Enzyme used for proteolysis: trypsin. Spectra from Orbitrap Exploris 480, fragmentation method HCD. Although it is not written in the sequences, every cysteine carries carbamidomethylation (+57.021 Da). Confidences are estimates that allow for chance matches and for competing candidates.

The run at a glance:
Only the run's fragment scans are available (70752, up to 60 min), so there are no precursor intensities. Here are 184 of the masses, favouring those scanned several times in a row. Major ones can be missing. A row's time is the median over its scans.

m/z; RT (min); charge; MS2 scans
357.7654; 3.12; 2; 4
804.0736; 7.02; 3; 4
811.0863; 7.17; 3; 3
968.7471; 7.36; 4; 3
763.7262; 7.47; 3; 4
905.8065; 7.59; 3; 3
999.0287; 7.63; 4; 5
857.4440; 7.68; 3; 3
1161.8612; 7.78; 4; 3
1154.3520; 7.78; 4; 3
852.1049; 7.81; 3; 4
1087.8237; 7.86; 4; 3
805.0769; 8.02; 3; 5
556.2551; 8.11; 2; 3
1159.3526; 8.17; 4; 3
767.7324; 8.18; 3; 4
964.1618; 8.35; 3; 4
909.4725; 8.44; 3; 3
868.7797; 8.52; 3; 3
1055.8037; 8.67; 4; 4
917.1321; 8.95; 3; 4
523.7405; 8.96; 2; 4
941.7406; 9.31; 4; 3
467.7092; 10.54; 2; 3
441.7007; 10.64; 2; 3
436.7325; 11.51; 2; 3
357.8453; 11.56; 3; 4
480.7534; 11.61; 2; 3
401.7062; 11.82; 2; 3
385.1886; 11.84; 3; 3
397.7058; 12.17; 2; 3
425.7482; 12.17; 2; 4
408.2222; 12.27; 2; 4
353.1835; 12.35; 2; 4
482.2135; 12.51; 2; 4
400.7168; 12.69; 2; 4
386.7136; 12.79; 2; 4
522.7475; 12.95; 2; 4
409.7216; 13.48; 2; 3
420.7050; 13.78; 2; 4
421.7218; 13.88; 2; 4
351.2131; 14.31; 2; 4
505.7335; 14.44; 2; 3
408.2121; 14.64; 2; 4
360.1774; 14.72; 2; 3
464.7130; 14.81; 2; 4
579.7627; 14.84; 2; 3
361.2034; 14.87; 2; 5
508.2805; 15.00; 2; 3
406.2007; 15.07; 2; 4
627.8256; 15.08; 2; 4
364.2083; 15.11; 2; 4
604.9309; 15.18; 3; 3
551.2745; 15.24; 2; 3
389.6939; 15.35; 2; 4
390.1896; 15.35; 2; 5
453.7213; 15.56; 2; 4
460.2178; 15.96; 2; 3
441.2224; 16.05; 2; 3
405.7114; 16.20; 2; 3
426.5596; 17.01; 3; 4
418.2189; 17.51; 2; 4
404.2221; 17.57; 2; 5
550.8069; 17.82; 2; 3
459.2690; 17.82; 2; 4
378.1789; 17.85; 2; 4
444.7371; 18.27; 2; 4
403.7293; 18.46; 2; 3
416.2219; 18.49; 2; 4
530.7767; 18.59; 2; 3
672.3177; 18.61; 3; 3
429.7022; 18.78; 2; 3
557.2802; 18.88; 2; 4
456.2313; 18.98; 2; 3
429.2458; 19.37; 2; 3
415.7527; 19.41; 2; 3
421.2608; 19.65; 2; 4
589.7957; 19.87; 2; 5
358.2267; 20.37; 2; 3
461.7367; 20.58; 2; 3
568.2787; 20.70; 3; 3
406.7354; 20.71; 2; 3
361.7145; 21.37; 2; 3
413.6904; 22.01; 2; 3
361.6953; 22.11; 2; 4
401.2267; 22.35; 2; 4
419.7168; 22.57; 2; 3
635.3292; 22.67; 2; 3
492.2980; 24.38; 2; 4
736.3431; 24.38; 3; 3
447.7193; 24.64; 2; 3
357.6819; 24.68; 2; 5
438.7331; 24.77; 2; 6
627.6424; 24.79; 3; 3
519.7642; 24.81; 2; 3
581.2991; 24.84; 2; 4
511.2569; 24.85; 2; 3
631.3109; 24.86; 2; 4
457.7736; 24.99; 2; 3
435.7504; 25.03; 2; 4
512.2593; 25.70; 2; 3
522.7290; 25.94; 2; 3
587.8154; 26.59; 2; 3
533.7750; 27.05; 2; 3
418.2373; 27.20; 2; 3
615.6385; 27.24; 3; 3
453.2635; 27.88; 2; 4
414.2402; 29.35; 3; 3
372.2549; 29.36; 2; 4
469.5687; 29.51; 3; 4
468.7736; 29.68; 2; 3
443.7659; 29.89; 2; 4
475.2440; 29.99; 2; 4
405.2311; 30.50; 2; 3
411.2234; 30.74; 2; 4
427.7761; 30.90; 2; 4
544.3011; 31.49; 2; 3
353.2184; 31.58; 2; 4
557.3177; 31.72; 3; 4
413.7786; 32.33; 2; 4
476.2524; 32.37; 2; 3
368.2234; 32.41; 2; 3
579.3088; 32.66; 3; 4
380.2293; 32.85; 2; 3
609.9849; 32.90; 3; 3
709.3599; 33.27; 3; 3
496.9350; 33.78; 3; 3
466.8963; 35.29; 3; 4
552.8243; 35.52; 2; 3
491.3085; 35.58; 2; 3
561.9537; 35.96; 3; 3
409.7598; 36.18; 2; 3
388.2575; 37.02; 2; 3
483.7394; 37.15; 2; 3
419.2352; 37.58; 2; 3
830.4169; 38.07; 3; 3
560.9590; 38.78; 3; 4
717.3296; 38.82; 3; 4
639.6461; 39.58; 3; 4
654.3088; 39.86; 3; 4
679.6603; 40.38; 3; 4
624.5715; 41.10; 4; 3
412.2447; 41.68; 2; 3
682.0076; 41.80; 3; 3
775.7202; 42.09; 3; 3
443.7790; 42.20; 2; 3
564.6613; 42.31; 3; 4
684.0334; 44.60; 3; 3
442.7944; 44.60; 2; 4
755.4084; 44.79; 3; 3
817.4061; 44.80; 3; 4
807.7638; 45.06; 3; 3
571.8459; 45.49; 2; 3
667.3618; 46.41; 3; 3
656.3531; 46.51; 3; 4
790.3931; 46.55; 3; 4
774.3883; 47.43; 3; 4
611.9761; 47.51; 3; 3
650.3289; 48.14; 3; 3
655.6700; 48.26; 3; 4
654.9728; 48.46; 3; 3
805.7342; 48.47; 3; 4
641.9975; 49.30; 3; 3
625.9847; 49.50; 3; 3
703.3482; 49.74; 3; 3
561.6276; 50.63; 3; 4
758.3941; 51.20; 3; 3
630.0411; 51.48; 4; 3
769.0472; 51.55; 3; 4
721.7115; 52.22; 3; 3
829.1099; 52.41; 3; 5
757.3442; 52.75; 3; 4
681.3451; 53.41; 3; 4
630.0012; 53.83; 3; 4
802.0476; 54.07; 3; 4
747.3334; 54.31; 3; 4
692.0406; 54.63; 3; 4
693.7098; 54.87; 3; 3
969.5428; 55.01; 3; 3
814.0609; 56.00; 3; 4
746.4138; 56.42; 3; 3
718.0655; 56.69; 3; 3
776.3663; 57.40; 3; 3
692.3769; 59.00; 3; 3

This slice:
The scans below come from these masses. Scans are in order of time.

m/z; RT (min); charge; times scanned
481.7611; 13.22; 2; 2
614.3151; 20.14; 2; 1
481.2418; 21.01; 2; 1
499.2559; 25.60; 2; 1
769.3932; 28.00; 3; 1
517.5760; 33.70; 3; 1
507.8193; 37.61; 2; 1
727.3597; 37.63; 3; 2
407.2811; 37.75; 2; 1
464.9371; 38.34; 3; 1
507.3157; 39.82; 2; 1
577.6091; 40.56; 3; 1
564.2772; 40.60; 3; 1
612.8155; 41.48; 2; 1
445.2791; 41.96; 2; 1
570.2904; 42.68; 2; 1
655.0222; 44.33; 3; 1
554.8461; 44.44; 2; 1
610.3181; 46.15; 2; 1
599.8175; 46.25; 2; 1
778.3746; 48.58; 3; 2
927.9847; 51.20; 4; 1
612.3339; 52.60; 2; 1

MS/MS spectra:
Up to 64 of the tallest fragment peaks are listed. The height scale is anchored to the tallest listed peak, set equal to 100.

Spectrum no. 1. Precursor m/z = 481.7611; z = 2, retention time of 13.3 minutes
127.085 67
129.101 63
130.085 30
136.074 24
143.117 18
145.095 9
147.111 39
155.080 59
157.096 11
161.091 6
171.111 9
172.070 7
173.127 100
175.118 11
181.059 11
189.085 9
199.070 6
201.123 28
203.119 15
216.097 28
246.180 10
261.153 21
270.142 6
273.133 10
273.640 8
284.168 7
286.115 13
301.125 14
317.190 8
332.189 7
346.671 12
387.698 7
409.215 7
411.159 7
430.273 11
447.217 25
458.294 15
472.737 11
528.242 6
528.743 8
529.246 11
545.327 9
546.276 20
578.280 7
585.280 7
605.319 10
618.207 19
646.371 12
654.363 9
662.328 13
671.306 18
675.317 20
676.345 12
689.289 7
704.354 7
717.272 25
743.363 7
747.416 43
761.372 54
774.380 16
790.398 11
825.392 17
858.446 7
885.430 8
What it could be:
#1 SQTTSPTLK [firm]
What each peak is:
127.085 67 n/a
129.101 63 y1-H2O+
130.085 30 y1-NH3+
136.074 24 n/a
143.117 18 n/a
145.095 9 n/a
147.111 39 y1+
155.080 59 n/a
157.096 11 n/a
161.091 6 n/a
171.111 9 n/a
172.070 7 n/a
173.127 100 n/a
175.118 11 n/a
181.059 11 n/a
189.085 9 n/a
199.070 6 b2-NH3+
201.123 28 n/a
203.119 15 n/a
216.097 28 b2+
246.180 10 n/a
261.153 21 n/a
270.142 6 n/a
273.133 10 n/a
273.640 8 n/a
284.168 7 n/a
286.115 13 n/a
301.125 14 n/a
317.190 8 n/a
332.189 7 n/a
346.671 12 n/a
387.698 7 n/a
409.215 7 n/a
411.159 7 n/a
430.273 11 n/a
447.217 25 n/a
458.294 15 y4+
472.737 11 n/a
528.242 6 n/a
528.743 8 n/a
529.246 11 n/a
545.327 9 y5+
546.276 20 n/a
578.280 7 n/a
585.280 7 n/a
605.319 10 n/a
618.207 19 n/a
646.371 12 y6+
654.363 9 n/a
662.328 13 n/a
671.306 18 n/a
675.317 20 n/a
676.345 12 n/a
689.289 7 n/a
704.354 7 n/a
717.272 25 n/a
743.363 7 n/a
747.416 43 y7+
761.372 54 n/a
774.380 16 n/a
790.398 11 n/a
825.392 17 n/a
858.446 7 y8-NH3+
885.430 8 n/a

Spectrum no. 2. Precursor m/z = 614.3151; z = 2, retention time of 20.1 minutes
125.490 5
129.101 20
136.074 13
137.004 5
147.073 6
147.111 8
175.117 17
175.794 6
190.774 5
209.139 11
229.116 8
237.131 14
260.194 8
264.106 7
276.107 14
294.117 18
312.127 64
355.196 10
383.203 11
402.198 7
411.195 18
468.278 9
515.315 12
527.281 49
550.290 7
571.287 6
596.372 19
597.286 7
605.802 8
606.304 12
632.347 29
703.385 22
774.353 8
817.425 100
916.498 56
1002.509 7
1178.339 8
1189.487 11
What it could be:
#1 SSHVNAGGMVLR [firm]
What each peak is:
125.490 5 n/a
129.101 20 n/a
136.074 13 n/a
137.004 5 n/a
147.073 6 a2+
147.111 8 n/a
175.117 17 y1+
175.794 6 n/a
190.774 5 n/a
209.139 11 internal-HV-CO
229.116 8 n/a
237.131 14 internal-HV
260.194 8 n/a
264.106 7 n/a
276.107 14 n/a
294.117 18 b3-H2O+
312.127 64 b3+
355.196 10 n/a
383.203 11 a4+
402.198 7 n/a
411.195 18 b4+
468.278 9 n/a
515.315 12 n/a
527.281 49 y10++
550.290 7 n/a
571.287 6 n/a
596.372 19 n/a
597.286 7 n/a
605.802 8 parent-NH3++
606.304 12 n/a
632.347 29 y6+
703.385 22 y7+
774.353 8 n/a
817.425 100 y8+
916.498 56 y9+
1002.509 7 n/a
1178.339 8 n/a
1189.487 11 n/a

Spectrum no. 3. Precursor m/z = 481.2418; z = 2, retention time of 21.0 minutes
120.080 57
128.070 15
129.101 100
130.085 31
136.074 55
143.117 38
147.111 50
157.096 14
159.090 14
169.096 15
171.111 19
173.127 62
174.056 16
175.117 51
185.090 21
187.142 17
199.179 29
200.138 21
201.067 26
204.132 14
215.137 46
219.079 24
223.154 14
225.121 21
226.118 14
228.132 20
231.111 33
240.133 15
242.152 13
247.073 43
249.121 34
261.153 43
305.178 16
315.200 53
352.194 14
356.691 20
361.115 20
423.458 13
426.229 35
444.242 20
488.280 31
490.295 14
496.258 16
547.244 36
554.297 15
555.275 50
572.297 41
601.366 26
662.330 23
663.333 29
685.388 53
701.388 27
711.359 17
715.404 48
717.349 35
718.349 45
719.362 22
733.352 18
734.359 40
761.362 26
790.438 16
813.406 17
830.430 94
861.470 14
What it could be:
#1 MDNLNLNK [firm]
What each peak is:
120.080 57 n/a
128.070 15 n/a
129.101 100 y1-H2O+
130.085 31 y1-NH3+
136.074 55 n/a
143.117 38 n/a
147.111 50 y1+
157.096 14 n/a
159.090 14 n/a
169.096 15 n/a
171.111 19 n/a
173.127 62 n/a
174.056 16 n/a
175.117 51 n/a
185.090 21 n/a
187.142 17 n/a
199.179 29 n/a
200.138 21 n/a
201.067 26 n/a
204.132 14 n/a
215.137 46 n/a
219.079 24 a2+
223.154 14 n/a
225.121 21 n/a
226.118 14 n/a
228.132 20 n/a
231.111 33 n/a
240.133 15 n/a
242.152 13 n/a
247.073 43 b2+
249.121 34 n/a
261.153 43 y2+
305.178 16 n/a
315.200 53 n/a
352.194 14 n/a
356.691 20 n/a
361.115 20 b3+
423.458 13 n/a
426.229 35 n/a
444.242 20 n/a
488.280 31 y4+
490.295 14 n/a
496.258 16 n/a
547.244 36 n/a
554.297 15 n/a
555.275 50 n/a
572.297 41 n/a
601.366 26 y5+
662.330 23 n/a
663.333 29 n/a
685.388 53 n/a
701.388 27 n/a
711.359 17 n/a
715.404 48 y6+
717.349 35 n/a
718.349 45 n/a
719.362 22 n/a
733.352 18 n/a
734.359 40 n/a
761.362 26 n/a
790.438 16 n/a
813.406 17 y7-NH3+
830.430 94 y7+
861.470 14 n/a

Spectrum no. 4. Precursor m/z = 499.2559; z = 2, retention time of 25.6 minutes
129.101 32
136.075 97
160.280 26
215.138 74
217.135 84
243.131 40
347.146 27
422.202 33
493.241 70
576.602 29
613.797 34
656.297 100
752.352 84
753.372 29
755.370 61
What it could be:
#1 ELVYAGMSK [firm]
What each peak is:
129.101 32 y1-H2O+
136.075 97 Imm-Y
160.280 26 n/a
215.138 74 a2+
217.135 84 n/a
243.131 40 b2+
347.146 27 n/a
422.202 33 y4+
493.241 70 y5+
576.602 29 n/a
613.797 34 n/a
656.297 100 y6+
752.352 84 n/a
753.372 29 n/a
755.370 61 y7+

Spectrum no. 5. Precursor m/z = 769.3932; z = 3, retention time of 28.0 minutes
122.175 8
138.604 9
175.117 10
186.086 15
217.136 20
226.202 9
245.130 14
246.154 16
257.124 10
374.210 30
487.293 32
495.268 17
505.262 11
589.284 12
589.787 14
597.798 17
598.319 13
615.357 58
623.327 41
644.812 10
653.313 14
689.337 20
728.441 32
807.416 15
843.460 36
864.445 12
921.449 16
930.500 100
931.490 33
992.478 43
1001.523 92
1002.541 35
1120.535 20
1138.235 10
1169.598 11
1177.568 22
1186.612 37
What it could be:
#1 IMIHQPSGGAQGQASDIQIQAR [firm]
What each peak is:
122.175 8 n/a
138.604 9 n/a
175.117 10 y1+
186.086 15 internal-QG
217.136 20 a2+
226.202 9 n/a
245.130 14 b2+
246.154 16 y2+
257.124 10 internal-GAQ
374.210 30 y3+
487.293 32 y4+
495.268 17 b4+
505.262 11 n/a
589.284 12 b12++
589.787 14 b12++ isotope
597.798 17 n/a
598.319 13 y5-NH3+
615.357 58 y5+
623.327 41 b5+
644.812 10 b13-NH3++
653.313 14 b13++
689.337 20 n/a
728.441 32 y6+
807.416 15 b7+
843.460 36 y7+
864.445 12 b8+
921.449 16 b9+
930.500 100 y8+
931.490 33 n/a
992.478 43 b10+
1001.523 92 y9+
1002.541 35 n/a
1120.535 20 b11+
1138.235 10 n/a
1169.598 11 y11-NH3+
1177.568 22 b12+
1186.612 37 y11+

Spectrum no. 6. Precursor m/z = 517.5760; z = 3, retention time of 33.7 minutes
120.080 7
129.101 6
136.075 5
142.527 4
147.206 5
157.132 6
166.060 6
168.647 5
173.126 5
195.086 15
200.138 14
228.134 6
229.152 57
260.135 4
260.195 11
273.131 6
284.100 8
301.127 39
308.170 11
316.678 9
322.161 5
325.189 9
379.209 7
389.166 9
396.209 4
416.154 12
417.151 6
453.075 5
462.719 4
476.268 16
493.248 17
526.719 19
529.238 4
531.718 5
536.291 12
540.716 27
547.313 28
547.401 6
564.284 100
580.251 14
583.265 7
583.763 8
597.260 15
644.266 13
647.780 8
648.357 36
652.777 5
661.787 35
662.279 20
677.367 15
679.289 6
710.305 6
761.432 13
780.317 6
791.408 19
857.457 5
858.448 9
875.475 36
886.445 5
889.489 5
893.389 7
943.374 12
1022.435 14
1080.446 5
What it could be:
#1 YHDLDSPDHLEPL [firm]
What each peak is:
120.080 7 n/a
129.101 6 n/a
136.075 5 Imm-Y
142.527 4 n/a
147.206 5 n/a
157.132 6 n/a
166.060 6 n/a
168.647 5 n/a
173.126 5 n/a
195.086 15 n/a
200.138 14 n/a
228.134 6 n/a
229.152 57 y2+
260.135 4 n/a
260.195 11 n/a
273.131 6 a2+
284.100 8 n/a
301.127 39 b2+
308.170 11 n/a
316.678 9 n/a
322.161 5 n/a
325.189 9 n/a
379.209 7 n/a
389.166 9 n/a
396.209 4 n/a
416.154 12 b3+
417.151 6 n/a
453.075 5 n/a
462.719 4 n/a
476.268 16 n/a
493.248 17 n/a
526.719 19 n/a
529.238 4 b4+
531.718 5 b9-H2O++
536.291 12 n/a
540.716 27 b9++
547.313 28 n/a
547.401 6 n/a
564.284 100 n/a
580.251 14 n/a
583.265 7 n/a
583.763 8 n/a
597.260 15 b10++
644.266 13 b5+
647.780 8 n/a
648.357 36 n/a
652.777 5 b11-H2O++
661.787 35 b11++
662.279 20 n/a
677.367 15 n/a
679.289 6 n/a
710.305 6 b12++
761.432 13 n/a
780.317 6 n/a
791.408 19 n/a
857.457 5 n/a
858.448 9 n/a
875.475 36 n/a
886.445 5 n/a
889.489 5 n/a
893.389 7 n/a
943.374 12 b8+
1022.435 14 n/a
1080.446 5 b9+

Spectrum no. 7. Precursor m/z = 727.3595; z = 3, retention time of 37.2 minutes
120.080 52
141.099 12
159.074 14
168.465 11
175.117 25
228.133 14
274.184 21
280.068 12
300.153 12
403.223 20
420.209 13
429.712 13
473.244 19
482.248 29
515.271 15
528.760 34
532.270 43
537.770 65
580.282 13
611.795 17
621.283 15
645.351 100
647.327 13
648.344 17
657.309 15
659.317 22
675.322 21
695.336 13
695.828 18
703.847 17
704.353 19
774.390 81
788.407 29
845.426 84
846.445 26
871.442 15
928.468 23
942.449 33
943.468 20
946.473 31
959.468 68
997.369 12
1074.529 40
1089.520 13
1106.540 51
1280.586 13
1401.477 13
What it could be:
#1 EGLTHHISAQFNAELEEVR [firm]
What each peak is:
120.080 52 Imm-F
141.099 12 n/a
159.074 14 a2+
168.465 11 n/a
175.117 25 y1+
228.133 14 n/a
274.184 21 y2+
280.068 12 n/a
300.153 12 b3+
403.223 20 y3+
420.209 13 n/a
429.712 13 n/a
473.244 19 n/a
482.248 29 n/a
515.271 15 n/a
528.760 34 b10-H2O++
532.270 43 y4+
537.770 65 b10++
580.282 13 n/a
611.795 17 n/a
621.283 15 n/a
645.351 100 y5+
647.327 13 n/a
648.344 17 n/a
657.309 15 b6-H2O+
659.317 22 b12-H2O++
675.322 21 b6+
695.336 13 b13-NH3++
695.828 18 n/a
703.847 17 b13++
704.353 19 b13++ isotope
774.390 81 y6+
788.407 29 b7+
845.426 84 y7+
846.445 26 n/a
871.442 15 n/a
928.468 23 b9-H2O+
942.449 33 y8-NH3+
943.468 20 n/a
946.473 31 b9+
959.468 68 y8+
997.369 12 n/a
1074.529 40 b10+
1089.520 13 y9-NH3+
1106.540 51 y9+
1280.586 13 n/a
1401.477 13 n/a

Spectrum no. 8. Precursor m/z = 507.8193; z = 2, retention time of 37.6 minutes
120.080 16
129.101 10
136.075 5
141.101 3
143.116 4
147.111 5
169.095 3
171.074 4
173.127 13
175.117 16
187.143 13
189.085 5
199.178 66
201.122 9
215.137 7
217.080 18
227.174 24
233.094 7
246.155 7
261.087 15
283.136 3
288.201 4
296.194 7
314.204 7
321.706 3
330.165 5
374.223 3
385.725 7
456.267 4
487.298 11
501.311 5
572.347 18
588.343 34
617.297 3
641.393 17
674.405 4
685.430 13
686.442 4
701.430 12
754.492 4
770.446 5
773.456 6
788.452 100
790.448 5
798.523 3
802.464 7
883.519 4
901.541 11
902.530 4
What it could be:
#1 LLSLTLQAR [firm]
What each peak is:
120.080 16 n/a
129.101 10 n/a
136.075 5 n/a
141.101 3 n/a
143.116 4 n/a
147.111 5 n/a
169.095 3 n/a
171.074 4 n/a
173.127 13 internal-LS-CO
175.117 16 y1+
187.143 13 internal-LT-CO
189.085 5 n/a
199.178 66 a2+
201.122 9 internal-LS
215.137 7 internal-LT
217.080 18 n/a
227.174 24 b2+
233.094 7 n/a
246.155 7 y2+
261.087 15 n/a
283.136 3 n/a
288.201 4 n/a
296.194 7 b3-H2O+
314.204 7 b3+
321.706 3 n/a
330.165 5 n/a
374.223 3 n/a
385.725 7 y7-H2O++
456.267 4 n/a
487.298 11 y4+
501.311 5 n/a
572.347 18 n/a
588.343 34 y5+
617.297 3 n/a
641.393 17 n/a
674.405 4 n/a
685.430 13 n/a
686.442 4 n/a
701.430 12 y6+
754.492 4 n/a
770.446 5 y7-H2O+
773.456 6 n/a
788.452 100 y7+
790.448 5 n/a
798.523 3 n/a
802.464 7 n/a
883.519 4 y8-H2O+
901.541 11 y8+
902.530 4 n/a

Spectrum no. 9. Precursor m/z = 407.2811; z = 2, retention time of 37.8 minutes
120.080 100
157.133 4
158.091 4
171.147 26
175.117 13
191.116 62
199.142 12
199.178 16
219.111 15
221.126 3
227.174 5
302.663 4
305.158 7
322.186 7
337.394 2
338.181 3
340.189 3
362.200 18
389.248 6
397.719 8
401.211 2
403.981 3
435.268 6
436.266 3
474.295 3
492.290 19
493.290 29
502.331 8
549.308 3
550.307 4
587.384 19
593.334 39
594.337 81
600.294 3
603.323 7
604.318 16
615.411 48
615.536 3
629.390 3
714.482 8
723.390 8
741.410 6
What it could be:
#1 VVLLTLR [firm]
What each peak is:
120.080 100 n/a
157.133 4 n/a
158.091 4 y1-NH3+
171.147 26 a2+
175.117 13 y1+
191.116 62 n/a
199.142 12 b2+
199.178 16 n/a
219.111 15 n/a
221.126 3 n/a
227.174 5 n/a
302.663 4 n/a
305.158 7 n/a
322.186 7 n/a
337.394 2 n/a
338.181 3 n/a
340.189 3 n/a
362.200 18 n/a
389.248 6 y3+
397.719 8 n/a
401.211 2 n/a
403.981 3 n/a
435.268 6 n/a
436.266 3 n/a
474.295 3 n/a
492.290 19 n/a
493.290 29 n/a
502.331 8 y4+
549.308 3 n/a
550.307 4 n/a
587.384 19 n/a
593.334 39 n/a
594.337 81 n/a
600.294 3 n/a
603.323 7 n/a
604.318 16 n/a
615.411 48 y5+
615.536 3 n/a
629.390 3 n/a
714.482 8 y6+
723.390 8 n/a
741.410 6 n/a

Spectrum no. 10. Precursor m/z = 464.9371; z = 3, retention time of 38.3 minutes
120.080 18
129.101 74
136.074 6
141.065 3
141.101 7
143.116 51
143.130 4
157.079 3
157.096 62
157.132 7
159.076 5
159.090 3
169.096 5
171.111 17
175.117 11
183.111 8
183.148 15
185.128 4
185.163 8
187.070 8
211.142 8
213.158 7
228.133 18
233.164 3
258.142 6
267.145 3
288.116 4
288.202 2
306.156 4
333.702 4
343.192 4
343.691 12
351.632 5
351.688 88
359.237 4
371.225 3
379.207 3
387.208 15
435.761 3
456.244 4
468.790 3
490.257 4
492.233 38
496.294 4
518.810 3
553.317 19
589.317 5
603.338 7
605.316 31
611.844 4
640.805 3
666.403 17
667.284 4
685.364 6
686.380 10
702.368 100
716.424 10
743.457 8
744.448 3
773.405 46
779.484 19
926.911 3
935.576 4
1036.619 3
What it could be:
#1 GLGETGVLLGHALR [firm]
What each peak is:
120.080 18 n/a
129.101 74 n/a
136.074 6 n/a
141.065 3 n/a
141.101 7 n/a
143.116 51 a2+
143.130 4 n/a
157.079 3 n/a
157.096 62 n/a
157.132 7 n/a
159.076 5 n/a
159.090 3 n/a
169.096 5 n/a
171.111 17 b2+
175.117 11 y1+
183.111 8 n/a
183.148 15 n/a
185.128 4 n/a
185.163 8 n/a
187.070 8 n/a
211.142 8 n/a
213.158 7 n/a
228.133 18 b3+
233.164 3 n/a
258.142 6 internal-TGV
267.145 3 n/a
288.116 4 internal-GET
288.202 2 y2+
306.156 4 n/a
333.702 4 y6++
343.192 4 n/a
343.691 12 n/a
351.632 5 n/a
351.688 88 n/a
359.237 4 y3+
371.225 3 internal-TGVL
379.207 3 internal-LGHA
387.208 15 n/a
435.761 3 n/a
456.244 4 n/a
468.790 3 n/a
490.257 4 n/a
492.233 38 n/a
496.294 4 y4+
518.810 3 y10++
553.317 19 y5+
589.317 5 n/a
603.338 7 y12-NH3++
605.316 31 n/a
611.844 4 y12++
640.805 3 n/a
666.403 17 y6+
667.284 4 n/a
685.364 6 n/a
686.380 10 n/a
702.368 100 n/a
716.424 10 n/a
743.457 8 n/a
744.448 3 n/a
773.405 46 n/a
779.484 19 y7+
926.911 3 n/a
935.576 4 y9+
1036.619 3 y10+

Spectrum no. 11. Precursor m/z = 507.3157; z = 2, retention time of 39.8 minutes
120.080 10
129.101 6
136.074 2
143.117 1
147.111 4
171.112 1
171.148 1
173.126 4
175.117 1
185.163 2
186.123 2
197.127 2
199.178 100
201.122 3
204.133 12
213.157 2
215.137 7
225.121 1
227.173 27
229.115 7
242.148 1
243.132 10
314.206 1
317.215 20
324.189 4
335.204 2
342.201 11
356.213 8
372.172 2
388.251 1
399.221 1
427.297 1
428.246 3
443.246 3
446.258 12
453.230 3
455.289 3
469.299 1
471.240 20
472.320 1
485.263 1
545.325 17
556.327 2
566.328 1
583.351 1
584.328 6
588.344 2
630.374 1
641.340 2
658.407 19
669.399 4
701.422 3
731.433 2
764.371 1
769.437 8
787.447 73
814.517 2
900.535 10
What it could be:
#1 LIEIVEIGK [firm]
What each peak is:
120.080 10 n/a
129.101 6 y1-H2O+
136.074 2 n/a
143.117 1 internal-IG-CO
147.111 4 y1+
171.112 1 internal-IG
171.148 1 n/a
173.126 4 n/a
175.117 1 n/a
185.163 2 internal-IV-CO
186.123 2 y2-H2O+
197.127 2 n/a
199.178 100 a2+
201.122 3 internal-VE-CO
204.133 12 y2+
213.157 2 internal-IV
215.137 7 internal-IE-CO
225.121 1 internal-IE-H2O
227.173 27 b2+
229.115 7 internal-VE
242.148 1 n/a
243.132 10 internal-IE
314.206 1 n/a
317.215 20 y3+
324.189 4 internal-EIV-H2O
335.204 2 n/a
342.201 11 internal-EIV
356.213 8 b3+
372.172 2 n/a
388.251 1 n/a
399.221 1 internal-VEIG
427.297 1 n/a
428.246 3 y4-H2O+
443.246 3 n/a
446.258 12 y4+
453.230 3 n/a
455.289 3 n/a
469.299 1 b4+
471.240 20 internal-EIVE
472.320 1 n/a
485.263 1 n/a
545.325 17 y5+
556.327 2 n/a
566.328 1 n/a
583.351 1 n/a
584.328 6 n/a
588.344 2 n/a
630.374 1 n/a
641.340 2 n/a
658.407 19 y6+
669.399 4 n/a
701.422 3 n/a
731.433 2 n/a
764.371 1 n/a
769.437 8 y7-H2O+
787.447 73 y7+
814.517 2 n/a
900.535 10 y8+

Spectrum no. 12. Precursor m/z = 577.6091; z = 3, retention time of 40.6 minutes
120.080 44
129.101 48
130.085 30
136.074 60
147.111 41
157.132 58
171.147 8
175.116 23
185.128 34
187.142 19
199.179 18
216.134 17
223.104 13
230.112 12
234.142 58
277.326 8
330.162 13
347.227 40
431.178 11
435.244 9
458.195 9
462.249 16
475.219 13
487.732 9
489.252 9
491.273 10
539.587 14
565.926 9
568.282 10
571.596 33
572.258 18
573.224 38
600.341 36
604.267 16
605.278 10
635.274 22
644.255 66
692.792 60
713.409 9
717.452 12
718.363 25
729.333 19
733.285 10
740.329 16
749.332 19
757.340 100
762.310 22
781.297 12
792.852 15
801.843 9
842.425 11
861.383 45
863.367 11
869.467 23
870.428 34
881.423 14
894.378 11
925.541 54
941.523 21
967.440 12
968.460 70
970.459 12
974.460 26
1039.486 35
What it could be:
#1 DRGEDALIVYDDLSK plus a sodium ion in place of a proton (+21.982 Da), site not determined [good]
What each peak is:
120.080 44 n/a
129.101 48 y1-H2O+
130.085 30 y1-NH3+
136.074 60 Imm-Y
147.111 41 y1+
157.132 58 internal-AL-CO
171.147 8 n/a
175.116 23 n/a
185.128 34 internal-AL
187.142 19 n/a
199.179 18 n/a
216.134 17 y2-H2O+
223.104 13 n/a
230.112 12 n/a
234.142 58 y2+
277.326 8 n/a
330.162 13 n/a
347.227 40 y3+
431.178 11 n/a
435.244 9 n/a
458.195 9 b4+
462.249 16 y4+
475.219 13 n/a
487.732 9 y8++
489.252 9 n/a
491.273 10 n/a
539.587 14 n/a
565.926 9 n/a
568.282 10 n/a
571.596 33 parent-H2O+++
572.258 18 n/a
573.224 38 b5+
600.341 36 n/a
604.267 16 n/a
605.278 10 n/a
635.274 22 b11++
644.255 66 b6+
692.792 60 b12++
713.409 9 n/a
717.452 12 n/a
718.363 25 n/a
729.333 19 n/a
733.285 10 n/a
740.329 16 b7-NH3+
749.332 19 b13++
757.340 100 b7+
762.310 22 y6+
781.297 12 n/a
792.852 15 b14++
801.843 9 n/a
842.425 11 a8+
861.383 45 y7+
863.367 11 n/a
869.467 23 n/a
870.428 34 b8+
881.423 14 n/a
894.378 11 n/a
925.541 54 n/a
941.523 21 n/a
967.440 12 n/a
968.460 70 n/a
970.459 12 n/a
974.460 26 y8+
1039.486 35 n/a

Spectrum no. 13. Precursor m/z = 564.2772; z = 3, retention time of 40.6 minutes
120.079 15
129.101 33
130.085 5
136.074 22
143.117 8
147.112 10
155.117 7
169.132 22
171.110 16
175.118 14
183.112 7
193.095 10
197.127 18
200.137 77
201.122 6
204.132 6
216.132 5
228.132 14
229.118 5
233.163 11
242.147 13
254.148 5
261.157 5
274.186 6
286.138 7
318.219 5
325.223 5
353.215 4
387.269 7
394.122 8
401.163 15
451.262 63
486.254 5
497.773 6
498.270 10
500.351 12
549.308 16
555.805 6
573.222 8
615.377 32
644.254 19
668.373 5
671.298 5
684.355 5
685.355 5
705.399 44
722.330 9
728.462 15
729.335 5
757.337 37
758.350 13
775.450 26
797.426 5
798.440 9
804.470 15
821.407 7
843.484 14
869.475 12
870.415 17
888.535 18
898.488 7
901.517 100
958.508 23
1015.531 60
What it could be:
#1 DRGEDALIVYDDLS(-h2o)K [speculative]
#2 DRGEDALIVYD(-h2o)DLSK [speculative]
#3 DRGEDALIVYDD(-h2o)LSK [speculative]
Same sequence; the site is what is uncertain.
What each peak is, taking the likeliest candidate:
120.079 15 n/a
129.101 33 y1-H2O+
130.085 5 y1-NH3+
136.074 22 Imm-Y
143.117 8 n/a
147.112 10 y1+
155.117 7 n/a
169.132 22 n/a
171.110 16 n/a
175.118 14 n/a
183.112 7 n/a
193.095 10 n/a
197.127 18 n/a
200.137 77 n/a
201.122 6 n/a
204.132 6 n/a
216.132 5 y2+
228.132 14 n/a
229.118 5 n/a
233.163 11 n/a
242.147 13 n/a
254.148 5 n/a
261.157 5 n/a
274.186 6 n/a
286.138 7 n/a
318.219 5 n/a
325.223 5 n/a
353.215 4 n/a
387.269 7 n/a
394.122 8 n/a
401.163 15 n/a
451.262 63 n/a
486.254 5 n/a
497.773 6 n/a
498.270 10 n/a
500.351 12 n/a
549.308 16 n/a
555.805 6 n/a
573.222 8 b5+
615.377 32 n/a
644.254 19 b6+
668.373 5 n/a
671.298 5 n/a
684.355 5 n/a
685.355 5 n/a
705.399 44 n/a
722.330 9 y6+
728.462 15 n/a
729.335 5 b13-H2O++
757.337 37 b7+
758.350 13 n/a
775.450 26 n/a
797.426 5 n/a
798.440 9 n/a
804.470 15 n/a
821.407 7 y7+
843.484 14 n/a
869.475 12 n/a
870.415 17 b8+
888.535 18 n/a
898.488 7 n/a
901.517 100 n/a
958.508 23 n/a
1015.531 60 n/a

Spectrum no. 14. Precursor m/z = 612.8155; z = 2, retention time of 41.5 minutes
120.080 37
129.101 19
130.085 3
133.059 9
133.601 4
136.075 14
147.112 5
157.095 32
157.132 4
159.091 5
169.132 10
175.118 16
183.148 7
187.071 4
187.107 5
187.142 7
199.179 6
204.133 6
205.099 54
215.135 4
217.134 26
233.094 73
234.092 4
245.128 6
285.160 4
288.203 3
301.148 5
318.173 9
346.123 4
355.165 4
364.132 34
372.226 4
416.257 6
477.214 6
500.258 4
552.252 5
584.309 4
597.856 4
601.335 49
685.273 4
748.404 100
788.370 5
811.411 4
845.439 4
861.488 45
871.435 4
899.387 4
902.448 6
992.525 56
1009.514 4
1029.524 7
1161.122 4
What it could be:
#1 TMMIFGQGAIR [firm]
What each peak is:
120.080 37 Imm-F
129.101 19 n/a
130.085 3 n/a
133.059 9 n/a
133.601 4 n/a
136.075 14 n/a
147.112 5 n/a
157.095 32 n/a
157.132 4 n/a
159.091 5 n/a
169.132 10 n/a
175.118 16 y1+
183.148 7 n/a
187.071 4 n/a
187.107 5 n/a
187.142 7 n/a
199.179 6 n/a
204.133 6 n/a
205.099 54 a2+
215.135 4 n/a
217.134 26 internal-MI-CO
233.094 73 b2+
234.092 4 n/a
245.128 6 internal-MI
285.160 4 n/a
288.203 3 y2+
301.148 5 n/a
318.173 9 n/a
346.123 4 b3-H2O+
355.165 4 n/a
364.132 34 b3+
372.226 4 n/a
416.257 6 y4+
477.214 6 b4+
500.258 4 n/a
552.252 5 n/a
584.309 4 y6-NH3+
597.856 4 n/a
601.335 49 y6+
685.273 4 n/a
748.404 100 y7+
788.370 5 n/a
811.411 4 n/a
845.439 4 n/a
861.488 45 y8+
871.435 4 n/a
899.387 4 n/a
902.448 6 n/a
992.525 56 y9+
1009.514 4 n/a
1029.524 7 n/a
1161.122 4 n/a

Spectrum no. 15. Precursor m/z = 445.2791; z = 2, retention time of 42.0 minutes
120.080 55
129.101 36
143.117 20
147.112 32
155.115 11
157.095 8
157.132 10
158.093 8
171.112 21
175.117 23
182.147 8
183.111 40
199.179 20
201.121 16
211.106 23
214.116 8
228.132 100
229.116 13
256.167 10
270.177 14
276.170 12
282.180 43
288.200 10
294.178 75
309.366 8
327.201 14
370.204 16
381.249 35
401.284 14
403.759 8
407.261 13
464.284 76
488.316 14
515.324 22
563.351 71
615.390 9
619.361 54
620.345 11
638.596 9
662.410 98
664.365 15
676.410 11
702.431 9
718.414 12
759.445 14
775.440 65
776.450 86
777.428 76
What it could be:
#1 LNVVGIFK [firm]
What each peak is:
120.080 55 Imm-F
129.101 36 y1-H2O+
143.117 20 internal-GI-CO
147.112 32 y1+
155.115 11 n/a
157.095 8 internal-VG
157.132 10 n/a
158.093 8 n/a
171.112 21 internal-GI
175.117 23 n/a
182.147 8 n/a
183.111 40 n/a
199.179 20 n/a
201.121 16 n/a
211.106 23 b2-NH3+
214.116 8 internal-NV
228.132 100 b2+
229.116 13 n/a
256.167 10 n/a
270.177 14 internal-VGI
276.170 12 y2-H2O+
282.180 43 y5++
288.200 10 n/a
294.178 75 y2+
309.366 8 n/a
327.201 14 b3+
370.204 16 internal-NVVG
381.249 35 n/a
401.284 14 n/a
403.759 8 n/a
407.261 13 y3+
464.284 76 y4+
488.316 14 n/a
515.324 22 n/a
563.351 71 y5+
615.390 9 n/a
619.361 54 n/a
620.345 11 n/a
638.596 9 n/a
662.410 98 y6+
664.365 15 n/a
676.410 11 n/a
702.431 9 n/a
718.414 12 n/a
759.445 14 y7-NH3+
775.440 65 n/a
776.450 86 n/a
777.428 76 n/a

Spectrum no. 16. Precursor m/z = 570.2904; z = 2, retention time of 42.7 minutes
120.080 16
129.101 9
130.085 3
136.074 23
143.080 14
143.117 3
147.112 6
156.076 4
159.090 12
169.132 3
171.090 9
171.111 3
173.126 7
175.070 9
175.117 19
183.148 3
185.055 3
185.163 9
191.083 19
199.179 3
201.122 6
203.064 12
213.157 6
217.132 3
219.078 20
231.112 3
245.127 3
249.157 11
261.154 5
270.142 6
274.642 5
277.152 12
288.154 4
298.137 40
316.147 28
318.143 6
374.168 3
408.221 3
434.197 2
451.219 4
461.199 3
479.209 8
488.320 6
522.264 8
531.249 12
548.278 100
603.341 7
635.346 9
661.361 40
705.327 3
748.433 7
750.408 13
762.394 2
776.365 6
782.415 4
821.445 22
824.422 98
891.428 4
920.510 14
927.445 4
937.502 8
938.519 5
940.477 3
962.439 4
What it could be:
#1 DSIYIPFER [firm]
What each peak is:
120.080 16 Imm-F
129.101 9 n/a
130.085 3 n/a
136.074 23 Imm-Y
143.080 14 n/a
143.117 3 n/a
147.112 6 n/a
156.076 4 n/a
159.090 12 n/a
169.132 3 n/a
171.090 9 n/a
171.111 3 n/a
173.126 7 internal-SI-CO
175.070 9 a2+
175.117 19 y1+
183.148 3 n/a
185.055 3 b2-H2O+
185.163 9 n/a
191.083 19 n/a
199.179 3 n/a
201.122 6 internal-SI
203.064 12 b2+
213.157 6 n/a
217.132 3 internal-PF-CO
219.078 20 n/a
231.112 3 n/a
245.127 3 internal-PF
249.157 11 internal-IY-CO
261.154 5 n/a
270.142 6 n/a
274.642 5 y4++
277.152 12 internal-IY
288.154 4 a3+
298.137 40 b3-H2O+
316.147 28 b3+
318.143 6 n/a
374.168 3 internal-PFE
408.221 3 n/a
434.197 2 y3-NH3+
451.219 4 n/a
461.199 3 b4-H2O+
479.209 8 b4+
488.320 6 n/a
522.264 8 n/a
531.249 12 y4-NH3+
548.278 100 y4+
603.341 7 n/a
635.346 9 n/a
661.361 40 y5+
705.327 3 n/a
748.433 7 n/a
750.408 13 n/a
762.394 2 n/a
776.365 6 n/a
782.415 4 n/a
821.445 22 n/a
824.422 98 y6+
891.428 4 n/a
920.510 14 n/a
927.445 4 n/a
937.502 8 y7+
938.519 5 n/a
940.477 3 n/a
962.439 4 n/a

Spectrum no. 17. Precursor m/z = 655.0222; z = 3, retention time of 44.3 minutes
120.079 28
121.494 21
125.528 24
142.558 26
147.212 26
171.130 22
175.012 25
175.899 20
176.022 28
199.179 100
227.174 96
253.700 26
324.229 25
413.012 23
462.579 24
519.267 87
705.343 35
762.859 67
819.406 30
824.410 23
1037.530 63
What it could be:
#1 LLVLDGVTDPHNLGACLR [good]
What each peak is:
120.079 28 n/a
121.494 21 n/a
125.528 24 n/a
142.558 26 n/a
147.212 26 n/a
171.130 22 n/a
175.012 25 n/a
175.899 20 n/a
176.022 28 n/a
199.179 100 a2+
227.174 96 b2+
253.700 26 n/a
324.229 25 n/a
413.012 23 n/a
462.579 24 n/a
519.267 87 y4+
705.343 35 y13++
762.859 67 y14++
819.406 30 y15++
824.410 23 n/a
1037.530 63 y9+

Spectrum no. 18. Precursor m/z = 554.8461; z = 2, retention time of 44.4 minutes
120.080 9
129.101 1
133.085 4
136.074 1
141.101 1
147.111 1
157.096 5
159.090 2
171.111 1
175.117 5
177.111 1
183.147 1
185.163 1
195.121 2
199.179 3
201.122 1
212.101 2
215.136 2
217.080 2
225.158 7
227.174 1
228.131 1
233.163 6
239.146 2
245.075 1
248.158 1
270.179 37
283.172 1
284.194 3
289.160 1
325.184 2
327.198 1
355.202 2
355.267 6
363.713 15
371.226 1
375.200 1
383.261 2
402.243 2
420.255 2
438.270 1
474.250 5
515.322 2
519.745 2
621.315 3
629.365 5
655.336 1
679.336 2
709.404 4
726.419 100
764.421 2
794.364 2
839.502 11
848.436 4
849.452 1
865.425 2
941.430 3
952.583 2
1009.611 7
What it could be:
#1 VGLLPNLINR [firm]
What each peak is:
120.080 9 n/a
129.101 1 a2+
133.085 4 n/a
136.074 1 n/a
141.101 1 n/a
147.111 1 n/a
157.096 5 b2+
159.090 2 n/a
171.111 1 internal-GL
175.117 5 y1+
177.111 1 n/a
183.147 1 n/a
185.163 1 n/a
195.121 2 n/a
199.179 3 internal-LL-CO
201.122 1 n/a
212.101 2 internal-PN
215.136 2 n/a
217.080 2 n/a
225.158 7 n/a
227.174 1 internal-LL
228.131 1 internal-NL
233.163 6 n/a
239.146 2 n/a
245.075 1 n/a
248.158 1 n/a
270.179 37 b3+
283.172 1 n/a
284.194 3 internal-GLL
289.160 1 y2+
325.184 2 internal-LPN
327.198 1 n/a
355.202 2 y6-NH3++
355.267 6 a4+
363.713 15 y6++
371.226 1 n/a
375.200 1 n/a
383.261 2 b4+
402.243 2 y3+
420.255 2 y7++
438.270 1 internal-LLPN
474.250 5 n/a
515.322 2 y4+
519.745 2 n/a
621.315 3 n/a
629.365 5 y5+
655.336 1 n/a
679.336 2 n/a
709.404 4 n/a
726.419 100 y6+
764.421 2 n/a
794.364 2 n/a
839.502 11 y7+
848.436 4 n/a
849.452 1 n/a
865.425 2 n/a
941.430 3 n/a
952.583 2 y8+
1009.611 7 y9+

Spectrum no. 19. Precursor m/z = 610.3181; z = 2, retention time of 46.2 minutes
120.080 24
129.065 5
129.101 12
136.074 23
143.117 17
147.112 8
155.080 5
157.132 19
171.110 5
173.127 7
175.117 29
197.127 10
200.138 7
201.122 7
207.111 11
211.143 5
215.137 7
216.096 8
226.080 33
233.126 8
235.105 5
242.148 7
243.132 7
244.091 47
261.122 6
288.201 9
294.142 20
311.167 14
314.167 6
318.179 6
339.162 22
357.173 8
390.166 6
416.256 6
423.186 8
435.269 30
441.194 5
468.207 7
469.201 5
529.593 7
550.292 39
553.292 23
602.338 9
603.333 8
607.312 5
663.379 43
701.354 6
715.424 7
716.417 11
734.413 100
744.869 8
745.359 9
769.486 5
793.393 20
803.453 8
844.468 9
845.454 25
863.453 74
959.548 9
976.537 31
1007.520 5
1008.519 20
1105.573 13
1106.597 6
What it could be:
#1 ENLEAIDFLR [firm]
What each peak is:
120.080 24 Imm-F
129.065 5 n/a
129.101 12 n/a
136.074 23 n/a
143.117 17 n/a
147.112 8 n/a
155.080 5 n/a
157.132 19 n/a
171.110 5 n/a
173.127 7 n/a
175.117 29 y1+
197.127 10 n/a
200.138 7 n/a
201.122 7 n/a
207.111 11 n/a
211.143 5 n/a
215.137 7 internal-LE-CO
216.096 8 a2+
226.080 33 b2-H2O+
233.126 8 n/a
235.105 5 n/a
242.148 7 n/a
243.132 7 internal-LE
244.091 47 b2+
261.122 6 n/a
288.201 9 y2+
294.142 20 n/a
311.167 14 n/a
314.167 6 internal-LEA
318.179 6 n/a
339.162 22 b3-H2O+
357.173 8 b3+
390.166 6 n/a
416.256 6 n/a
423.186 8 n/a
435.269 30 y3+
441.194 5 n/a
468.207 7 b4-H2O+
469.201 5 n/a
529.593 7 n/a
550.292 39 y4+
553.292 23 n/a
602.338 9 n/a
603.333 8 n/a
607.312 5 n/a
663.379 43 y5+
701.354 6 n/a
715.424 7 n/a
716.417 11 n/a
734.413 100 y6+
744.869 8 n/a
745.359 9 n/a
769.486 5 n/a
793.393 20 n/a
803.453 8 n/a
844.468 9 n/a
845.454 25 y7-H2O+
863.453 74 y7+
959.548 9 n/a
976.537 31 y8+
1007.520 5 n/a
1008.519 20 n/a
1105.573 13 n/a
1106.597 6 n/a

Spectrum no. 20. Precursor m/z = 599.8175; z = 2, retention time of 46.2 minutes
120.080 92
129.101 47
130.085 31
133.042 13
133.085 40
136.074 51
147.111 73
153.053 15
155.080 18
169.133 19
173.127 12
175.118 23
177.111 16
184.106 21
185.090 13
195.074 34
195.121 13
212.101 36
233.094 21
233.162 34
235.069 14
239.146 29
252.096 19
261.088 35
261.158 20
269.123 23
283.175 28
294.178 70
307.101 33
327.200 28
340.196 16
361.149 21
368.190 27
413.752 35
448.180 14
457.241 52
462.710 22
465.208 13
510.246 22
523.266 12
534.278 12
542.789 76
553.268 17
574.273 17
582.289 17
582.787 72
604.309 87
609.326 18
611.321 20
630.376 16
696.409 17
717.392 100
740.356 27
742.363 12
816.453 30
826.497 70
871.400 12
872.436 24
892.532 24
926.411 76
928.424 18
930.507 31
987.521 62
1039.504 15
What it could be:
#1 NPGNVLFYFK [firm]
What each peak is:
120.080 92 Imm-F
129.101 47 y1-H2O+
130.085 31 y1-NH3+
133.042 13 n/a
133.085 40 n/a
136.074 51 Imm-Y
147.111 73 y1+
153.053 15 n/a
155.080 18 internal-PG
169.133 19 n/a
173.127 12 n/a
175.118 23 n/a
177.111 16 n/a
184.106 21 a2+
185.090 13 n/a
195.074 34 b2-NH3+
195.121 13 n/a
212.101 36 b2+
233.094 21 n/a
233.162 34 internal-LF-CO
235.069 14 n/a
239.146 29 n/a
252.096 19 b3-NH3+
261.088 35 n/a
261.158 20 internal-LF
269.123 23 b3+
283.175 28 n/a
294.178 70 y2+
307.101 33 n/a
327.200 28 internal-NVL
340.196 16 n/a
361.149 21 n/a
368.190 27 internal-PGNV
413.752 35 n/a
448.180 14 n/a
457.241 52 y3+
462.710 22 n/a
465.208 13 b5-NH3+
510.246 22 n/a
523.266 12 n/a
534.278 12 y9-NH3++
542.789 76 y9++
553.268 17 n/a
574.273 17 n/a
582.289 17 n/a
582.787 72 n/a
604.309 87 y4+
609.326 18 n/a
611.321 20 n/a
630.376 16 n/a
696.409 17 n/a
717.392 100 y5+
740.356 27 n/a
742.363 12 n/a
816.453 30 y6+
826.497 70 n/a
871.400 12 n/a
872.436 24 n/a
892.532 24 n/a
926.411 76 n/a
928.424 18 n/a
930.507 31 y7+
987.521 62 y8+
1039.504 15 n/a

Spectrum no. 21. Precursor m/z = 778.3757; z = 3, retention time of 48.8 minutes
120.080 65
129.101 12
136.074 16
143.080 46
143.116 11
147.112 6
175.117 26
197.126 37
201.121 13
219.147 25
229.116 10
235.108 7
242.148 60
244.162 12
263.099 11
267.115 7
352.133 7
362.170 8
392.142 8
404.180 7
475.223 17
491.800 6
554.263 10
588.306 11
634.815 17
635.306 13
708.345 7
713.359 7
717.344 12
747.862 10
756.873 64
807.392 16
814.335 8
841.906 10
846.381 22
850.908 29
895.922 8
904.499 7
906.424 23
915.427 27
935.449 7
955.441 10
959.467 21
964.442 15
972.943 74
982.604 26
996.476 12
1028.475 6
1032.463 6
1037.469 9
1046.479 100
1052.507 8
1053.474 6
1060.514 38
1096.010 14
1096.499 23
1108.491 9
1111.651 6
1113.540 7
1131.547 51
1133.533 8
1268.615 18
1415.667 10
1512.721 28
What it could be:
#1 AAVFDESTPFHATLEELANDR [firm]
What each peak is:
120.080 65 Imm-F
129.101 12 n/a
136.074 16 n/a
143.080 46 b2+
143.116 11 n/a
147.112 6 n/a
175.117 26 y1+
197.126 37 n/a
201.121 13 n/a
219.147 25 n/a
229.116 10 n/a
235.108 7 internal-FD-CO
242.148 60 b3+
244.162 12 n/a
263.099 11 internal-FD
267.115 7 n/a
352.133 7 n/a
362.170 8 internal-VFD
392.142 8 internal-FDE
404.180 7 y3+
475.223 17 y4+
491.800 6 n/a
554.263 10 internal-PFHAT
588.306 11 y5+
634.815 17 y11++
635.306 13 n/a
708.345 7 y12++
713.359 7 n/a
717.344 12 y6+
747.862 10 y13-H2O++
756.873 64 y13++
807.392 16 y14++
814.335 8 n/a
841.906 10 y15-H2O++
846.381 22 y7+
850.908 29 y15++
895.922 8 n/a
904.499 7 n/a
906.424 23 y16-H2O++
915.427 27 y16++
935.449 7 n/a
955.441 10 n/a
959.467 21 y8+
964.442 15 y17-NH3++
972.943 74 y17++
982.604 26 n/a
996.476 12 n/a
1028.475 6 n/a
1032.463 6 n/a
1037.469 9 y18-H2O++
1046.479 100 y18++
1052.507 8 n/a
1053.474 6 n/a
1060.514 38 y9+
1096.010 14 y19++
1096.499 23 n/a
1108.491 9 n/a
1111.651 6 n/a
1113.540 7 y10-H2O+
1131.547 51 y10+
1133.533 8 n/a
1268.615 18 y11+
1415.667 10 y12+
1512.721 28 y13+

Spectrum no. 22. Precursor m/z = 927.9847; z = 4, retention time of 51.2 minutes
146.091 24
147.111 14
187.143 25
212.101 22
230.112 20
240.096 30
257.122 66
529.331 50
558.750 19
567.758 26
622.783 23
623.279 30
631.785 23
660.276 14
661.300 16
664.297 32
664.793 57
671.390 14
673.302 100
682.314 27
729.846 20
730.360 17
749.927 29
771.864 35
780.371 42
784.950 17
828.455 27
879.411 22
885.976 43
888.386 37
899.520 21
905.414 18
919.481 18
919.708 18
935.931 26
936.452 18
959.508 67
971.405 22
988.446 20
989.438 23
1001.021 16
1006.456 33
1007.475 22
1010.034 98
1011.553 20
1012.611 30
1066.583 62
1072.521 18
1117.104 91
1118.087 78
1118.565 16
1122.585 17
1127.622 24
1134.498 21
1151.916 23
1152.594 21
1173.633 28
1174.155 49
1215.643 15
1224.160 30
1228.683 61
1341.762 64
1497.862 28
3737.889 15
What it could be:
#1 QQPGHENITQQTLTLTFN(deam)SAGVLTDIQNKPALTK selected as M+1 [good]
What each peak is:
146.091 24 n/a
147.111 14 y1+
187.143 25 n/a
212.101 22 internal-TQ-H2O
230.112 20 internal-TQ
240.096 30 b2-NH3+
257.122 66 b2+
529.331 50 y5+
558.750 19 b10-NH3++
567.758 26 n/a
622.783 23 b11-NH3++
623.279 30 n/a
631.785 23 n/a
660.276 14 b6-NH3+
661.300 16 n/a
664.297 32 n/a
664.793 57 n/a
671.390 14 y12++
673.302 100 b12-NH3++
682.314 27 n/a
729.846 20 b13-NH3++
730.360 17 n/a
749.927 29 n/a
771.864 35 n/a
780.371 42 b14-NH3++
784.950 17 y15++
828.455 27 y16++
879.411 22 n/a
885.976 43 y17++
888.386 37 n/a
899.520 21 y8+
905.414 18 n/a
919.481 18 n/a
919.708 18 n/a
935.931 26 n/a
936.452 18 n/a
959.508 67 y18++
971.405 22 n/a
988.446 20 b9-NH3+
989.438 23 n/a
1001.021 16 y19-H2O++
1006.456 33 n/a
1007.475 22 n/a
1010.034 98 y19++
1011.553 20 n/a
1012.611 30 y9+
1066.583 62 y20++
1072.521 18 n/a
1117.104 91 y21++
1118.087 78 n/a
1118.565 16 n/a
1122.585 17 n/a
1127.622 24 y10+
1134.498 21 n/a
1151.916 23 n/a
1152.594 21 n/a
1173.633 28 y22++
1174.155 49 n/a
1215.643 15 y23-NH3++
1224.160 30 y23++
1228.683 61 y11+
1341.762 64 y12+
1497.862 28 y14+
3737.889 15 n/a

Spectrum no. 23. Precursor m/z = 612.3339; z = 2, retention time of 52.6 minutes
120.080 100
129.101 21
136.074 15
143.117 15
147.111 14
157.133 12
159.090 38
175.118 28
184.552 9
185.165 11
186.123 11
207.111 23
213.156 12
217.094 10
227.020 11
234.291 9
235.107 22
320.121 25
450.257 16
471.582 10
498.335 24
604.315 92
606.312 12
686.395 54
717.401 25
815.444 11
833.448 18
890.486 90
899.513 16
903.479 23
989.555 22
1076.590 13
What it could be:
#1 FSVGFGMPLLR [firm]
What each peak is:
120.080 100 Imm-F
129.101 21 n/a
136.074 15 n/a
143.117 15 n/a
147.111 14 n/a
157.133 12 n/a
159.090 38 n/a
175.118 28 y1+
184.552 9 n/a
185.165 11 n/a
186.123 11 n/a
207.111 23 a2+
213.156 12 n/a
217.094 10 b2-H2O+
227.020 11 n/a
234.291 9 n/a
235.107 22 b2+
320.121 25 n/a
450.257 16 n/a
471.582 10 n/a
498.335 24 y4+
604.315 92 n/a
606.312 12 n/a
686.395 54 y6+
717.401 25 n/a
815.444 11 n/a
833.448 18 n/a
890.486 90 y8+
899.513 16 n/a
903.479 23 n/a
989.555 22 y9+
1076.590 13 y10+

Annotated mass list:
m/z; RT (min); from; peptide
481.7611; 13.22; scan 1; SQTTSPTLK
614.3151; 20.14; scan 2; SSHVNAGGMVLR
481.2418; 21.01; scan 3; MDNLNLNK
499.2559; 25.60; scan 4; ELVYAGMSK
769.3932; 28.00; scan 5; IMIHQPSGGAQGQASDIQIQAR
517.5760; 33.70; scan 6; YHDLDSPDHLEPL
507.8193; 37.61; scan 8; LLSLTLQAR
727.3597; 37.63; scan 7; EGLTHHISAQFNAELEEVR
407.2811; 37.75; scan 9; VVLLTLR
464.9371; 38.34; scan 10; GLGETGVLLGHALR
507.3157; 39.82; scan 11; LIEIVEIGK
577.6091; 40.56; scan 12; DRGEDALIVYDDLSK, carrying a sodium ion in place of a proton (+21.982 Da) at an undetermined site
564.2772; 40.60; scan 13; DRGEDALIVYDDLS(-h2o)K (only a guess)
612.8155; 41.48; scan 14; TMMIFGQGAIR
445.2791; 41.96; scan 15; LNVVGIFK
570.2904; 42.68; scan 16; DSIYIPFER
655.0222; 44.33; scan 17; LLVLDGVTDPHNLGACLR
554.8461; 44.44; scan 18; VGLLPNLINR
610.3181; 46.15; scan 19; ENLEAIDFLR
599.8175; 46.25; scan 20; NPGNVLFYFK
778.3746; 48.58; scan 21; AAVFDESTPFHATLEELANDR
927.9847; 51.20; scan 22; QQPGHENITQQTLTLTFN(deam)SAGVLTDIQNKPALTK selected as M+1
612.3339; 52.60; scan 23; FSVGFGMPLLR